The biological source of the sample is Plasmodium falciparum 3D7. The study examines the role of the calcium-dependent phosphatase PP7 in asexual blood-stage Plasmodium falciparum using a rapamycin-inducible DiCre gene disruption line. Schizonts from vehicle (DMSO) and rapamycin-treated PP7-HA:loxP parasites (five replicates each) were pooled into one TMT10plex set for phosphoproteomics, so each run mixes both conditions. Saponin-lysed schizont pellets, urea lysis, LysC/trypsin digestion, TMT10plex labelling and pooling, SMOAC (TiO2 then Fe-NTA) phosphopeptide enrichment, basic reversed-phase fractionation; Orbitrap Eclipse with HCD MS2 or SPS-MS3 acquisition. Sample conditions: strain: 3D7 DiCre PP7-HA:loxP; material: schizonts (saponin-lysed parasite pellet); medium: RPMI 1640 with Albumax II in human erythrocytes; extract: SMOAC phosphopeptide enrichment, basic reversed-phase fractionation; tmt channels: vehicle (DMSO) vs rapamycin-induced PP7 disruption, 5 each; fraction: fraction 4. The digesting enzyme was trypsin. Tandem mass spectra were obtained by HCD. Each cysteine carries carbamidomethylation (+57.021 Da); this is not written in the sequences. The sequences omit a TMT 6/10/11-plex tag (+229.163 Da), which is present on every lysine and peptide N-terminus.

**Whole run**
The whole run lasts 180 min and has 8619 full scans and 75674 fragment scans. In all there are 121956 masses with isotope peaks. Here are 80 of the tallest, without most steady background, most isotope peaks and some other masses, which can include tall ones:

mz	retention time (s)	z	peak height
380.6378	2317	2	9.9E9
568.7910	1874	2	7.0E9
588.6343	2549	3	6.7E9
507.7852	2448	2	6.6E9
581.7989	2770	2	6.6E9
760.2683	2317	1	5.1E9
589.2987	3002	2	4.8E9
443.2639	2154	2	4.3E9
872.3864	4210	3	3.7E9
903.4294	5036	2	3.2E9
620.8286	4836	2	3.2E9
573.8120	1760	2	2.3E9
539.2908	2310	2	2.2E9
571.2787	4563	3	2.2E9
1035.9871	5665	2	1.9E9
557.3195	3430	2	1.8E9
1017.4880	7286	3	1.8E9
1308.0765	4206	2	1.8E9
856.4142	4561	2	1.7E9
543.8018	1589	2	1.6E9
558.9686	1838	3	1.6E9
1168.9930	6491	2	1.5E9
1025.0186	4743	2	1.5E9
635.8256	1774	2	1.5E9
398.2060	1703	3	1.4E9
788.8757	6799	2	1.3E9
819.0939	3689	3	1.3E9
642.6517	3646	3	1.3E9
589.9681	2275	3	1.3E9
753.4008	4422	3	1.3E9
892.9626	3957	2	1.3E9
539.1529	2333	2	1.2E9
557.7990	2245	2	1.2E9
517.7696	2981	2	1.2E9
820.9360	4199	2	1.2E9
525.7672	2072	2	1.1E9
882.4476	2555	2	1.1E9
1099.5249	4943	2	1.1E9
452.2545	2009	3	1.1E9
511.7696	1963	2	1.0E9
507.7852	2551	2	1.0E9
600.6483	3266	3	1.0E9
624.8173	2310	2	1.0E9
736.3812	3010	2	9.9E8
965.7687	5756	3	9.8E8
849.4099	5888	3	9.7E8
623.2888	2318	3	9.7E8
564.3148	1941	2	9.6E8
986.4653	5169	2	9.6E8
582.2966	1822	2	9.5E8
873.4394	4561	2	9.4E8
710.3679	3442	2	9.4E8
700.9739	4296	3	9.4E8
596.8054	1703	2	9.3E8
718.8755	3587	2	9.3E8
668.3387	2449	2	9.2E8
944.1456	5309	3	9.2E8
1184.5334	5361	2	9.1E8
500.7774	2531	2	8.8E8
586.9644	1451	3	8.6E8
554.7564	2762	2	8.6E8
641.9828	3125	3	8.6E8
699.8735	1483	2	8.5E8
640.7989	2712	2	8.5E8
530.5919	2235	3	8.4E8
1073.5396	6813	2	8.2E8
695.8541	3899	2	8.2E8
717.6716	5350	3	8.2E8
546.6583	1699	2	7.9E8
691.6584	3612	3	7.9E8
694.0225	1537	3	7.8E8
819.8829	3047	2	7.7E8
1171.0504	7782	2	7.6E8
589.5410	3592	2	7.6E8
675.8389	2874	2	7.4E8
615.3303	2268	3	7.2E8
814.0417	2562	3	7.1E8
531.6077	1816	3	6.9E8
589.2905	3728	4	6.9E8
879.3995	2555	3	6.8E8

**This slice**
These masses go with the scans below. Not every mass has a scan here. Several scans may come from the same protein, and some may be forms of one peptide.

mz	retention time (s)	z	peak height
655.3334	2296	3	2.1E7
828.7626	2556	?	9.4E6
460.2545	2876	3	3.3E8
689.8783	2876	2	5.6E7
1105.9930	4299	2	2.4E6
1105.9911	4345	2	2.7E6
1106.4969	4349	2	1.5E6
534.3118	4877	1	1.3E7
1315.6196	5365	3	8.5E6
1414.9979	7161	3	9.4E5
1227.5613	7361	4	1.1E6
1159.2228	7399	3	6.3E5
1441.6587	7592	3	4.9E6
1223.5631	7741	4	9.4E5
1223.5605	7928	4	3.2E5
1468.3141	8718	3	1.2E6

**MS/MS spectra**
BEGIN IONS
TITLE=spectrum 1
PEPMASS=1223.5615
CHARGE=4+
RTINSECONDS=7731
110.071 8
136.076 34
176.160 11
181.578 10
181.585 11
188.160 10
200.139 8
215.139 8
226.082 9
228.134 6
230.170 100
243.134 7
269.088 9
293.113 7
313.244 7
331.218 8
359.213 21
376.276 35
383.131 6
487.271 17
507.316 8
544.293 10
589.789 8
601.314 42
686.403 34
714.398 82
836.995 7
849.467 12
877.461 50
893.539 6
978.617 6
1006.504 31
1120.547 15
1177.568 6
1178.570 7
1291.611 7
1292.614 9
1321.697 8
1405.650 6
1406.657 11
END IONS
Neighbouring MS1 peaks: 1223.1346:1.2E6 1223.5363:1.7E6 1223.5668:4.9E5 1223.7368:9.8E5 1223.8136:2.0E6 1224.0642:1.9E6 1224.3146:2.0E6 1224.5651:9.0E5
Best match: EQGGLYENGNNIEIVGEENIES(ph)DIS(ph)S(ph)KDT(ph)NKMK, probability 0.70
Protein: CCAAT-box DNA binding protein subunit B (PF3D7_0618000, C6KT20), if the peptide is right
Ion assignments: 136.076 = Y immonium; 200.139 = int(NI-CO); 215.139 = int(IE-CO); 228.134 = int(NI); 230.170 = tag ion; 243.134 = int(IE); 293.113 = int(YE); 331.218 = a1; 359.213 = b1; 376.276 = y1; 487.271 = b2; 507.316 = y2; 544.293 = b3; 601.314 = b4; 686.403 = a5; 714.398 = b5; 849.467 = a6; 877.461 = b6; 978.617 = y4; 1006.504 = b7; 1120.547 = b8; 1177.568 = b9; 1178.570 = b9 isotope; 1291.611 = b10; 1292.614 = b10 isotope; 1405.650 = b11

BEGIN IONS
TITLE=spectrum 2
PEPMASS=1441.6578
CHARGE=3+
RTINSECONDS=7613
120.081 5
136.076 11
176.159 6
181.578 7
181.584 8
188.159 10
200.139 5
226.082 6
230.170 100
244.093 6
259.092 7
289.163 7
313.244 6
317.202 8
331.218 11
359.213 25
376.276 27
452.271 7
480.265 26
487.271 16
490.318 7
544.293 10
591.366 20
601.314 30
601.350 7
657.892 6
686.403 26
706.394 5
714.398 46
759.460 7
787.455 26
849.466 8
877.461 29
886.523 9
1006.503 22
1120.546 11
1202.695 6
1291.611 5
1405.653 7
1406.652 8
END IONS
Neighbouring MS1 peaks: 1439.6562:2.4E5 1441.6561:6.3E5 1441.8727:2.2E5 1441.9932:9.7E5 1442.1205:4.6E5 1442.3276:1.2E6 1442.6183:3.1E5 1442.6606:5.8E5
Best match: EQGGLYENGNNIEIVGEENIES(ph)DIS(ph)S(ph)KDTNK, probability 0.75
Protein: CCAAT-box DNA binding protein subunit B (PF3D7_0618000, C6KT20), if the peptide is right
Ion assignments: 136.076 = Y immonium; 226.082 = int(EN-H2O); 230.170 = tag ion; 244.093 = int(EN); 259.092 = int(EE); 331.218 = a1; 359.213 = b1; 376.276 = y1; 487.271 = b2; 490.318 = y2; 544.293 = b3; 591.366 = y3; 601.314 = b4; 686.403 = a5; 706.394 = y4; 714.398 = b5; 849.466 = a6; 877.461 = b6; 1006.503 = b7; 1120.546 = b8; 1291.611 = b10; 1405.653 = b11; 1406.652 = b11 isotope

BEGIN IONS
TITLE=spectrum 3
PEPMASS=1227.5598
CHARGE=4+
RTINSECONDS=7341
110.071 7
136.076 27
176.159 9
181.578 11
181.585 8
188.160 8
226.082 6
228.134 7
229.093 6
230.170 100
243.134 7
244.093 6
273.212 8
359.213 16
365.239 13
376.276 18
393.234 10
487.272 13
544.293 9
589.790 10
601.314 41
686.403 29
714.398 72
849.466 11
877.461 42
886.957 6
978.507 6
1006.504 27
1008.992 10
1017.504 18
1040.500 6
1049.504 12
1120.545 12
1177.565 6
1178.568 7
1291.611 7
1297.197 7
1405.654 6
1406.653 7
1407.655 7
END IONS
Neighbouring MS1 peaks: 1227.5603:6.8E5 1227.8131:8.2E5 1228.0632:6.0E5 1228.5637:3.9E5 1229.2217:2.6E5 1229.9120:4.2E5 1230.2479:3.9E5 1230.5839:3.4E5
Best match: EQGGLYENGNNIEIVGEENIES(ph)DIS(ph)S(ph)KDT(ph)NKM(ox)K, probability 0.70
Protein: CCAAT-box DNA binding protein subunit B (PF3D7_0618000, C6KT20), if the peptide is right
Ion assignments: 136.076 = Y immonium; 226.082 = int(EN-H2O); 228.134 = int(NI); 229.093 = int(NN); 230.170 = tag ion; 243.134 = int(IE); 244.093 = int(EN); 359.213 = b1; 376.276 = y1; 487.272 = b2; 544.293 = b3; 601.314 = b4; 686.403 = a5; 714.398 = b5; 849.466 = a6; 877.461 = b6; 978.507 = a7; 1006.504 = b7; 1120.545 = b8; 1177.565 = b9; 1178.568 = b9 isotope; 1291.611 = b10; 1405.654 = b11; 1406.653 = b11 isotope; 1407.655 = b11 2nd isotope

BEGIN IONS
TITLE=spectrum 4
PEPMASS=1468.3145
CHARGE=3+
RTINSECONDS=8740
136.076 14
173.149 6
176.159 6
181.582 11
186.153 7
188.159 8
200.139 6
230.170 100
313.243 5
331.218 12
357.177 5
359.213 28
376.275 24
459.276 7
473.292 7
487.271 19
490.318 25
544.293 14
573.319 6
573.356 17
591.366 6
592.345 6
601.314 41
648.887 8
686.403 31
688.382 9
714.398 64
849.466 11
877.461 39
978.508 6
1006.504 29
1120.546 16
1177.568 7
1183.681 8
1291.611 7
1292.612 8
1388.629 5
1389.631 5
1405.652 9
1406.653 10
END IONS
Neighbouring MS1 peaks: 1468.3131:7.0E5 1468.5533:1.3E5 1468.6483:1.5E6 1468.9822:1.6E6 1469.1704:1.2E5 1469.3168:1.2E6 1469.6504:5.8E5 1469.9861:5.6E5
Best match: EQGGLYENGNNIEIVGEENIES(ph)DIS(ph)S(ph)KDT(ph)NK, probability 0.80
Protein: CCAAT-box DNA binding protein subunit B (PF3D7_0618000, C6KT20), if the peptide is right
Ion assignments: 136.076 = Y immonium; 230.170 = tag ion; 331.218 = a1; 357.177 = int(NIE); 359.213 = b1; 376.275 = y1; 459.276 = a2; 473.292 = y2-NH3; 487.271 = b2; 490.318 = y2; 544.293 = b3; 573.319 = a4; 573.356 = y3-H3PO4; 601.314 = b4; 686.403 = a5; 688.382 = y4-H3PO4; 714.398 = b5; 849.466 = a6; 877.461 = b6; 978.508 = a7; 1006.504 = b7; 1120.546 = b8; 1177.568 = b9; 1291.611 = b10; 1292.612 = y6-H2O; 1388.629 = b11-NH3; 1389.631 = b11-NH3 isotope; 1405.652 = b11; 1406.653 = b11 isotope

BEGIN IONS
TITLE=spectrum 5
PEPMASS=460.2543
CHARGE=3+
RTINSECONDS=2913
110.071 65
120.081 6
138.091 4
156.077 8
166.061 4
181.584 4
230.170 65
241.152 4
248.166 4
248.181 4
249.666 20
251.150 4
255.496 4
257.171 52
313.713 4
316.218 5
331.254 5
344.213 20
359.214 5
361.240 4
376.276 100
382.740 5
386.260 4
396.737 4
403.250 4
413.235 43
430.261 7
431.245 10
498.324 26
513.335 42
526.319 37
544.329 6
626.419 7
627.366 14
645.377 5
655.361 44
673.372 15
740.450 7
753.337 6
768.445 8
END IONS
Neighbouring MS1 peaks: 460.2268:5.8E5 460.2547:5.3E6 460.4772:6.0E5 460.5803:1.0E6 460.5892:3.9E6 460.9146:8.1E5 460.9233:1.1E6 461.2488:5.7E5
Best match: NS(ph)IELHK, probability 0.95
Protein: CCAAT-box DNA binding protein subunit B (PF3D7_0618000, C6KT20)
Ion assignments: 110.071 = H immonium; 230.170 = tag ion; 251.150 = int(LH); 257.171 = y2++; 313.713 = y3++; 316.218 = a1; 344.213 = b1; 376.276 = y1; 413.235 = b2-H3PO4; 513.335 = y2; 526.319 = b3-H3PO4; 626.419 = y3; 655.361 = b4-H3PO4; 753.337 = b4; 768.445 = b5-H3PO4

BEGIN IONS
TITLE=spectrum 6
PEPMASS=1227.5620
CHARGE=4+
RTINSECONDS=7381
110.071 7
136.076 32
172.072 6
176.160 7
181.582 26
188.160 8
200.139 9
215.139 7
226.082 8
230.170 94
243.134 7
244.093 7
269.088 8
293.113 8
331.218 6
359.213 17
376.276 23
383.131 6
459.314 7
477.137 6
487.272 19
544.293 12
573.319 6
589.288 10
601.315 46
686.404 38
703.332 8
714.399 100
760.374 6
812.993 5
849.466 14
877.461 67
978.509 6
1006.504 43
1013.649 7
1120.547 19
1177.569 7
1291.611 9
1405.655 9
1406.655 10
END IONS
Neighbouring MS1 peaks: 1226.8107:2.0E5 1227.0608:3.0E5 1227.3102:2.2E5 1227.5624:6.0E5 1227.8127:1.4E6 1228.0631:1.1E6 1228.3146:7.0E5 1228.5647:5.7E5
Best match: EQGGLYENGNNIEIVGEENIES(ph)DIS(ph)S(ph)KDT(ph)NKM(ox)K, probability 0.70
Protein: CCAAT-box DNA binding protein subunit B (PF3D7_0618000, C6KT20), if the peptide is right
Ion assignments: 136.076 = Y immonium; 172.072 = int(NG); 215.139 = int(IE-CO); 226.082 = int(EN-H2O); 230.170 = tag ion; 243.134 = int(IE); 244.093 = int(EN); 293.113 = int(YE); 331.218 = a1; 359.213 = b1; 376.276 = y1; 459.314 = y2-CH4SO; 487.272 = b2; 544.293 = b3; 573.319 = a4; 601.315 = b4; 686.404 = a5; 714.399 = b5; 849.466 = a6; 877.461 = b6; 978.509 = a7; 1006.504 = b7; 1120.547 = b8; 1177.569 = b9; 1291.611 = b10; 1405.655 = b11; 1406.655 = b11 isotope

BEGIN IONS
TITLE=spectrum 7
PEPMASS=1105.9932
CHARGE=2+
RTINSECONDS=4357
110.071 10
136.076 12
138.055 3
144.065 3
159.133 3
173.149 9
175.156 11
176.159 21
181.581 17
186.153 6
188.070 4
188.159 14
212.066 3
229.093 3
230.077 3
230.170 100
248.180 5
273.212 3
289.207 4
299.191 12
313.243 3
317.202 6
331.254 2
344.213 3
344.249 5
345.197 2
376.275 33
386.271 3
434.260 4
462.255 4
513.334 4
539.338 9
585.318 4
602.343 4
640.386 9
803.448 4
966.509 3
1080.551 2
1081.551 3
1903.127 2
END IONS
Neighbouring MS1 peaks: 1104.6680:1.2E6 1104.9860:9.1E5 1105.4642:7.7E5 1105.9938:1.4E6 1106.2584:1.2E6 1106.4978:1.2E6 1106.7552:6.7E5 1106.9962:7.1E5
Best match: S(ph)YNNNNNNYYTYK via the M+1 peak, probability 0.30 or SY(ph)NNNNNNYYTYK via the M+1 peak, probability 0.25
Protein: CCAAT-box DNA binding protein subunit B (PF3D7_0618000, C6KT20), if the peptide is right
Ion assignments for the leading candidate: 136.076 = Y immonium; 230.170 = tag ion; 376.275 = y1; 462.255 = b2-H3PO4; 539.338 = y2; 640.386 = y3; 803.448 = y4; 966.509 = y5; 1080.551 = y6; 1081.551 = y6 isotope

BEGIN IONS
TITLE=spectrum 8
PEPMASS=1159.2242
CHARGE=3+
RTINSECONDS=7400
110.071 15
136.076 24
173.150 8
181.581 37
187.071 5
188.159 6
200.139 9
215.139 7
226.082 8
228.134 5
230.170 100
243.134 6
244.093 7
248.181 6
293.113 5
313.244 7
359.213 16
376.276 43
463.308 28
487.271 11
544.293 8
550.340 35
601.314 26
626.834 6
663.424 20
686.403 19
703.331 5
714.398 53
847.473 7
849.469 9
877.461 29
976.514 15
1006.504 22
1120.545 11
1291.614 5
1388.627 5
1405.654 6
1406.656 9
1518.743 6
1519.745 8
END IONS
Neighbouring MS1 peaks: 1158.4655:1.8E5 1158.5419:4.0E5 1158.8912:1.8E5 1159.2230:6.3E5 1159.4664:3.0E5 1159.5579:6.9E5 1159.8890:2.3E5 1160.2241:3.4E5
Best match: EQGGLYENGNNIEIVGEENIES(ph)DISSK, probability 0.99
Protein: CCAAT-box DNA binding protein subunit B (PF3D7_0618000, C6KT20)
Ion assignments: 136.076 = Y immonium; 187.071 = int(GE); 200.139 = int(NI-CO); 215.139 = int(IE-CO); 226.082 = int(EN-H2O); 228.134 = int(NI); 230.170 = tag ion; 243.134 = int(IE); 244.093 = int(EN); 293.113 = int(YE); 359.213 = b1; 376.276 = y1; 463.308 = y2; 487.271 = b2; 544.293 = b3; 550.340 = y3; 601.314 = b4; 663.424 = y4; 686.403 = a5; 714.398 = b5; 847.473 = y6-H3PO4; 849.469 = a6; 877.461 = b6; 976.514 = y7-H3PO4; 1006.504 = b7; 1120.545 = b8; 1291.614 = b10; 1388.627 = b11-NH3; 1405.654 = b11; 1406.656 = b11 isotope; 1518.743 = b12; 1519.745 = b12 isotope

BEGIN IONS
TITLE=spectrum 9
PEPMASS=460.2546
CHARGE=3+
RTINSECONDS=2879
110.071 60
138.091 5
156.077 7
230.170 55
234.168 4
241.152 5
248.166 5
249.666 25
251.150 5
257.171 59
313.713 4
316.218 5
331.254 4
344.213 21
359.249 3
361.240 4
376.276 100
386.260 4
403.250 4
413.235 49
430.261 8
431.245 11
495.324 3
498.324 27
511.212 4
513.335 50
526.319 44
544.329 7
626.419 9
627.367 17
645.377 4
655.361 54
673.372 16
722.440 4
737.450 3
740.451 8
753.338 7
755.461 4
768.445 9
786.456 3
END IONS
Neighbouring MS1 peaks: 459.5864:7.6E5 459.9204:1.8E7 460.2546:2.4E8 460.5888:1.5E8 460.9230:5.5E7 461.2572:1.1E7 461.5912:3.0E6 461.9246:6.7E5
The same precursor as scan 5. Recurring here: scan 5's b1, b4, y1, y2, y2++, y3 and y3++.
Best match: NS(ph)IELHK, probability 0.95
Protein: CCAAT-box DNA binding protein subunit B (PF3D7_0618000, C6KT20)
Ion assignments: 110.071 = H immonium; 230.170 = tag ion; 251.150 = int(LH); 257.171 = y2++; 313.713 = y3++; 316.218 = a1; 344.213 = b1; 359.249 = y1-NH3; 376.276 = y1; 413.235 = b2-H3PO4; 495.324 = y2-H2O; 511.212 = b2; 513.335 = y2; 526.319 = b3-H3PO4; 626.419 = y3; 655.361 = b4-H3PO4; 737.450 = y4-H2O; 753.338 = b4; 755.461 = y4; 768.445 = b5-H3PO4

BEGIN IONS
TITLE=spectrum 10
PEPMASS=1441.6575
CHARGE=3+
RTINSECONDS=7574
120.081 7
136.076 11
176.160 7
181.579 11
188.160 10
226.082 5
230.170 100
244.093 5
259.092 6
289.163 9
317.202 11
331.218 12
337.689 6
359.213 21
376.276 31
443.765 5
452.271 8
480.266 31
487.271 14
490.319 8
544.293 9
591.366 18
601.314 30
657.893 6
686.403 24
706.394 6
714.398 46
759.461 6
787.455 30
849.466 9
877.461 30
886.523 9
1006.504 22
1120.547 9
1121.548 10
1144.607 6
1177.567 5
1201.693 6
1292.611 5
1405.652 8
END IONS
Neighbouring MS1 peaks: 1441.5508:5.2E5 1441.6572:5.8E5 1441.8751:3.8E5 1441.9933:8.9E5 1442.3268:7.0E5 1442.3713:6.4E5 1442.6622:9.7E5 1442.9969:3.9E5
Relative to scan 8, the neutral mass is about 847.30 Da heavier. Shared peaks include that scan's b3, b4, b5, b6, b7, b8, b11 and y1.
Best match: EQGGLYENGNNIEIVGEENIES(ph)DIS(ph)S(ph)KDTNK, probability 0.75
Protein: CCAAT-box DNA binding protein subunit B (PF3D7_0618000, C6KT20), if the peptide is right
Ion assignments: 136.076 = Y immonium; 226.082 = int(EN-H2O); 230.170 = tag ion; 244.093 = int(EN); 259.092 = int(EE); 331.218 = a1; 359.213 = b1; 376.276 = y1; 487.271 = b2; 490.319 = y2; 544.293 = b3; 591.366 = y3; 601.314 = b4; 686.403 = a5; 706.394 = y4; 714.398 = b5; 849.466 = a6; 877.461 = b6; 1006.504 = b7; 1120.547 = b8; 1121.548 = b8 isotope; 1177.567 = b9; 1405.652 = b11

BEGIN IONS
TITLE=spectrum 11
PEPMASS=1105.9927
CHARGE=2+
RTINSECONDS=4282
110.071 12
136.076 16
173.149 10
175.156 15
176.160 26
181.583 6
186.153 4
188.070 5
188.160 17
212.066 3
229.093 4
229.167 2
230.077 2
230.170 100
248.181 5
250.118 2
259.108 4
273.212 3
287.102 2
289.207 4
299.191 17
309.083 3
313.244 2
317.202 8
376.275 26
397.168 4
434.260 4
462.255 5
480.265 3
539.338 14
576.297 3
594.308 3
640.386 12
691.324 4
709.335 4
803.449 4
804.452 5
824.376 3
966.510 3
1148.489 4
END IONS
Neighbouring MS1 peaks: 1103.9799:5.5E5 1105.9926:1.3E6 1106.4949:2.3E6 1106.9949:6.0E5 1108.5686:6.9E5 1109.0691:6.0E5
Best match: S(ph)YNNNNNNYYTYK via the M+1 peak, probability 0.55 or SYNNNNNNY(ph)YTYK via the M+1 peak, probability 0.15
Protein: CCAAT-box DNA binding protein subunit B (PF3D7_0618000, C6KT20), if the peptide is right
Ion assignments for the leading candidate: 136.076 = Y immonium; 230.170 = tag ion; 376.275 = y1; 397.168 = b1; 462.255 = b2-H3PO4; 539.338 = y2; 576.297 = b3-H3PO4; 640.386 = y3; 803.449 = y4; 804.452 = y4 isotope; 966.510 = y5

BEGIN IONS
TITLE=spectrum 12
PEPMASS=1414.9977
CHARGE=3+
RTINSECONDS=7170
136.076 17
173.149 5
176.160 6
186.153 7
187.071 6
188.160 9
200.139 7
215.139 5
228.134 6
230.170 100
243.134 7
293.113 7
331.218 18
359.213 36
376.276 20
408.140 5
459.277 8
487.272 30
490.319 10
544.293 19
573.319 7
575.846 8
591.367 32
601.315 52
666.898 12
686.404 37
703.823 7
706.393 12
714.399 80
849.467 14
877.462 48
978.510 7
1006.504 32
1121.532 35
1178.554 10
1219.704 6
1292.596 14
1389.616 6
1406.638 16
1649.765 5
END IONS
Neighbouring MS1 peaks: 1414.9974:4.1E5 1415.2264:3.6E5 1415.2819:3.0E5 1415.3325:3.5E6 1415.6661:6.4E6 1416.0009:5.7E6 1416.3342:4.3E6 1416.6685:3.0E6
Against scan 8, the neutral mass is about 767.32 Da heavier. Recurring here: scan 8's b1, b2, b3, b4, b5, b6, b7 and y1.
Best match: EQGGLYENGNNIEIVGEENIES(ph)DIS(ph)SKDTNK, probability 0.70 or EQGGLYENGNNIEIVGEENIES(ph)DISS(ph)KDTNK, probability 0.15
Protein: CCAAT-box DNA binding protein subunit B (PF3D7_0618000, C6KT20)
Ion assignments for the leading candidate: 136.076 = Y immonium; 187.071 = int(GE); 200.139 = int(NI-CO); 215.139 = int(IE-CO); 228.134 = int(NI); 230.170 = tag ion; 243.134 = int(IE); 293.113 = int(YE); 331.218 = a1; 359.213 = b1; 376.276 = y1; 459.277 = a2; 487.272 = b2; 490.319 = y2; 544.293 = b3; 573.319 = a4; 575.846 = y6++; 591.367 = y3; 601.315 = b4; 666.898 = y8-H3PO4++; 686.404 = a5; 706.393 = y4; 714.399 = b5; 849.467 = a6; 877.462 = b6; 978.510 = a7; 1006.504 = b7; 1219.704 = y7-H3PO4

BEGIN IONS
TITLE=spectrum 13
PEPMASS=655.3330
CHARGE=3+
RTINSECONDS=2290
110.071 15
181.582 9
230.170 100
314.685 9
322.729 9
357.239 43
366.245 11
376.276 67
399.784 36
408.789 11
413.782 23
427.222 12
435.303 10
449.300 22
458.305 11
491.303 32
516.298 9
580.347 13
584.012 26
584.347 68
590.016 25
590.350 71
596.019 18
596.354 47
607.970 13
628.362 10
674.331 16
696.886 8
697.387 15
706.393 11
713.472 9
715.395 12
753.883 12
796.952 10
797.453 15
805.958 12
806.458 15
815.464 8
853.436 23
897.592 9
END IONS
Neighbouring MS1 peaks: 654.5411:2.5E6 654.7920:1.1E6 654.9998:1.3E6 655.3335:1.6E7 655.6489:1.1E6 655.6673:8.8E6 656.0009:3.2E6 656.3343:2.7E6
Best match: KGS(ph)IASS(ph)SHDK, probability 0.65 or KGS(ph)IAS(ph)SSHDK, probability 0.20 or KGS(ph)IASSS(ph)HDK, probability 0.10
Protein: CCAAT-box DNA binding protein subunit B (PF3D7_0618000, C6KT20)
Ion assignments for the leading candidate: 110.071 = H immonium; 230.170 = tag ion; 314.685 = y3++; 322.729 = b2++; 357.239 = b3-H3PO4++; 376.276 = y1; 413.782 = b4-H3PO4++; 449.300 = b5-H3PO4++; 491.303 = y2; 628.362 = y3; 697.387 = y4-H2O; 713.472 = b3-H3PO4; 715.395 = y4; 897.592 = b5-H3PO4

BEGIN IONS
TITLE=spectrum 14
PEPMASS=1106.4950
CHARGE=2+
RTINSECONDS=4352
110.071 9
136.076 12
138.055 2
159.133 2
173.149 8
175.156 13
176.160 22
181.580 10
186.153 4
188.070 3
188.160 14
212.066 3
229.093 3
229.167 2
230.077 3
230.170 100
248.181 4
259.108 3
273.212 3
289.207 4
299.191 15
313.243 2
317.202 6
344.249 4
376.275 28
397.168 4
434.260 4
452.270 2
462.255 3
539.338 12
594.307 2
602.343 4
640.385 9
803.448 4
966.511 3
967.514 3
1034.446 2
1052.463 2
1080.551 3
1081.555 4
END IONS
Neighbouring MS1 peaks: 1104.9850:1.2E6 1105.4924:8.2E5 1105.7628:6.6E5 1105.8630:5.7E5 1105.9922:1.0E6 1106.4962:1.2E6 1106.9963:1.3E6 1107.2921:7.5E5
Best match: S(ph)YNNNNNNYYTYK via the M+2 peak, probability 0.30 or SYNNN(deam)NNNY(ph)YTYK via the M+1 peak, probability 0.10 or SYNN(deam)NNNNY(ph)YTYK via the M+1 peak, probability 0.10 or SYNNNNN(deam)NY(ph)YTYK via the M+1 peak, probability 0.05
Protein: CCAAT-box DNA binding protein subunit B (PF3D7_0618000, C6KT20), if the peptide is right
Ion assignments for the leading candidate: 136.076 = Y immonium; 230.170 = tag ion; 376.275 = y1; 397.168 = b1; 462.255 = b2-H3PO4; 539.338 = y2; 640.385 = y3; 803.448 = y4; 966.511 = y5; 967.514 = y5 isotope; 1080.551 = y6; 1081.555 = y6 isotope

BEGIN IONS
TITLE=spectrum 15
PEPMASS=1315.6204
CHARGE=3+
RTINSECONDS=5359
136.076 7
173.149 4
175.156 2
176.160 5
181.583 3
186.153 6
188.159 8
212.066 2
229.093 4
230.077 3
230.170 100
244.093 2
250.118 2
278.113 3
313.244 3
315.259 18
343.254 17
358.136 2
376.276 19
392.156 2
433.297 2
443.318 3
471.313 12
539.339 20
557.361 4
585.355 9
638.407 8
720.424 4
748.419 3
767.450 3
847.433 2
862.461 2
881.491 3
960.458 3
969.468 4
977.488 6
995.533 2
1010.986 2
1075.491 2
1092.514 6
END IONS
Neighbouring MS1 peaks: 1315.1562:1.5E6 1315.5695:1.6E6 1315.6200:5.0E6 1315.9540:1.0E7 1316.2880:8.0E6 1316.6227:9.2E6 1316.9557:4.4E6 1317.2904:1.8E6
Best match: IQNYNDDKENEDT(ph)INDVNNYNNEVYK, probability 0.55 or IQNYNDDKENEDTINDVNNY(ph)NNEVYK, probability 0.45
Protein: CCAAT-box DNA binding protein subunit B (PF3D7_0618000, C6KT20)
Ion assignments for the leading candidate: 136.076 = Y immonium; 229.093 = int(NN); 230.077 = int(ND); 230.170 = tag ion; 244.093 = int(EN); 250.118 = int(NY-CO); 278.113 = int(NY); 315.259 = a1; 343.254 = b1; 358.136 = int(NNE); 376.276 = y1; 392.156 = int(NYN); 443.318 = a2; 471.313 = b2; 539.339 = y2; 557.361 = a3; 585.355 = b3; 638.407 = y3; 720.424 = a4; 748.419 = b4; 767.450 = y4; 862.461 = b5; 881.491 = y5; 960.458 = b6-NH3; 977.488 = b6; 995.533 = y6; 1075.491 = b7-NH3; 1092.514 = b7

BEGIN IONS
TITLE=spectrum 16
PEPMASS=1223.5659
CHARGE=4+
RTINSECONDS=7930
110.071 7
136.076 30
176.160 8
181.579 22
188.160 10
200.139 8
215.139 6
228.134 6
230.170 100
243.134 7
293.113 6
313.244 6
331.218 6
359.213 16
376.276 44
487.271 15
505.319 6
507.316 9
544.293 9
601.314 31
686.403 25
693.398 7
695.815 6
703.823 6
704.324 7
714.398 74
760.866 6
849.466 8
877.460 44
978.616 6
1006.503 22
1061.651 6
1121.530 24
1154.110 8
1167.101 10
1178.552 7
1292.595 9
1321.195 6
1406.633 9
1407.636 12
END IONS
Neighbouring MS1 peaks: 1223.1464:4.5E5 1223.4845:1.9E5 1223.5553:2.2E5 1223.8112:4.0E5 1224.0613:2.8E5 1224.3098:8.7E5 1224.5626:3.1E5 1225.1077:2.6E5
Compared with scan 8, the neutral mass is about 1415.58 Da heavier. Shared peaks include scan 8's b1, b2, b3, b4, b5, b6, b7 and y1.
Best match: EQGGLYENGNNIEIVGEENIES(ph)DIS(ph)S(ph)KDT(ph)NKMK, probability 0.65
Protein: CCAAT-box DNA binding protein subunit B (PF3D7_0618000, C6KT20), if the peptide is right
Ion assignments: 136.076 = Y immonium; 200.139 = int(NI-CO); 215.139 = int(IE-CO); 228.134 = int(NI); 230.170 = tag ion; 243.134 = int(IE); 293.113 = int(YE); 331.218 = a1; 359.213 = b1; 376.276 = y1; 487.271 = b2; 507.316 = y2; 544.293 = b3; 601.314 = b4; 686.403 = a5; 714.398 = b5; 849.466 = a6; 877.460 = b6; 978.616 = y4; 1006.503 = b7; 1061.651 = y5-H3PO4

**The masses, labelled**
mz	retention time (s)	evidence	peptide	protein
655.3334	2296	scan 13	KGS(ph)IASS(ph)SHDK (site uncertain)	CCAAT-box DNA binding protein subunit B (C6KT20)
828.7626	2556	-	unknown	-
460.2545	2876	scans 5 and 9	NS(ph)IELHK	CCAAT-box DNA binding protein subunit B (C6KT20)
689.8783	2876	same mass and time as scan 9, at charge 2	NS(ph)IELHK	CCAAT-box DNA binding protein subunit B (C6KT20)
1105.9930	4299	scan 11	S(ph)YNNNNNNYYTYK via the M+1 peak (uncertain)	CCAAT-box DNA binding protein subunit B (C6KT20), if the peptide is right
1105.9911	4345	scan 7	S(ph)YNNNNNNYYTYK via the M+1 peak (only a guess)	CCAAT-box DNA binding protein subunit B (C6KT20), if the peptide is right
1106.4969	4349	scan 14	S(ph)YNNNNNNYYTYK via the M+2 peak (only a guess)	CCAAT-box DNA binding protein subunit B (C6KT20), if the peptide is right
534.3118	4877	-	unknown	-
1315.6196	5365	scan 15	IQNYNDDKENEDT(ph)INDVNNYNNEVYK (site uncertain)	CCAAT-box DNA binding protein subunit B (C6KT20)
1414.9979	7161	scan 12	EQGGLYENGNNIEIVGEENIES(ph)DIS(ph)SKDTNK (site uncertain)	CCAAT-box DNA binding protein subunit B (C6KT20)
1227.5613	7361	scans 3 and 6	EQGGLYENGNNIEIVGEENIES(ph)DIS(ph)S(ph)KDT(ph)NKM(ox)K (uncertain)	CCAAT-box DNA binding protein subunit B (C6KT20), if the peptide is right
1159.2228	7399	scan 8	EQGGLYENGNNIEIVGEENIES(ph)DISSK	CCAAT-box DNA binding protein subunit B (C6KT20)
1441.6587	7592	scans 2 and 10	EQGGLYENGNNIEIVGEENIES(ph)DIS(ph)S(ph)KDTNK (uncertain)	CCAAT-box DNA binding protein subunit B (C6KT20), if the peptide is right
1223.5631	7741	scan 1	EQGGLYENGNNIEIVGEENIES(ph)DIS(ph)S(ph)KDT(ph)NKMK (uncertain)	CCAAT-box DNA binding protein subunit B (C6KT20), if the peptide is right
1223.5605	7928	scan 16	EQGGLYENGNNIEIVGEENIES(ph)DIS(ph)S(ph)KDT(ph)NKMK (uncertain)	CCAAT-box DNA binding protein subunit B (C6KT20), if the peptide is right
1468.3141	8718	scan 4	EQGGLYENGNNIEIVGEENIES(ph)DIS(ph)S(ph)KDT(ph)NK (uncertain)	CCAAT-box DNA binding protein subunit B (C6KT20), if the peptide is right

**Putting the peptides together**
- Scans 5, 8, 9, 12, 13 and 15: 5 peptides of CCAAT-box DNA binding protein subunit B (PF3D7_0618000, C6KT20). These scans cover residues 105-135, 138-163, 253-259 and 293-303 of its 795 residues. Scans 1, 2, 3, 4, 6, 7, 10, 11, 14 and 16 may belong here too.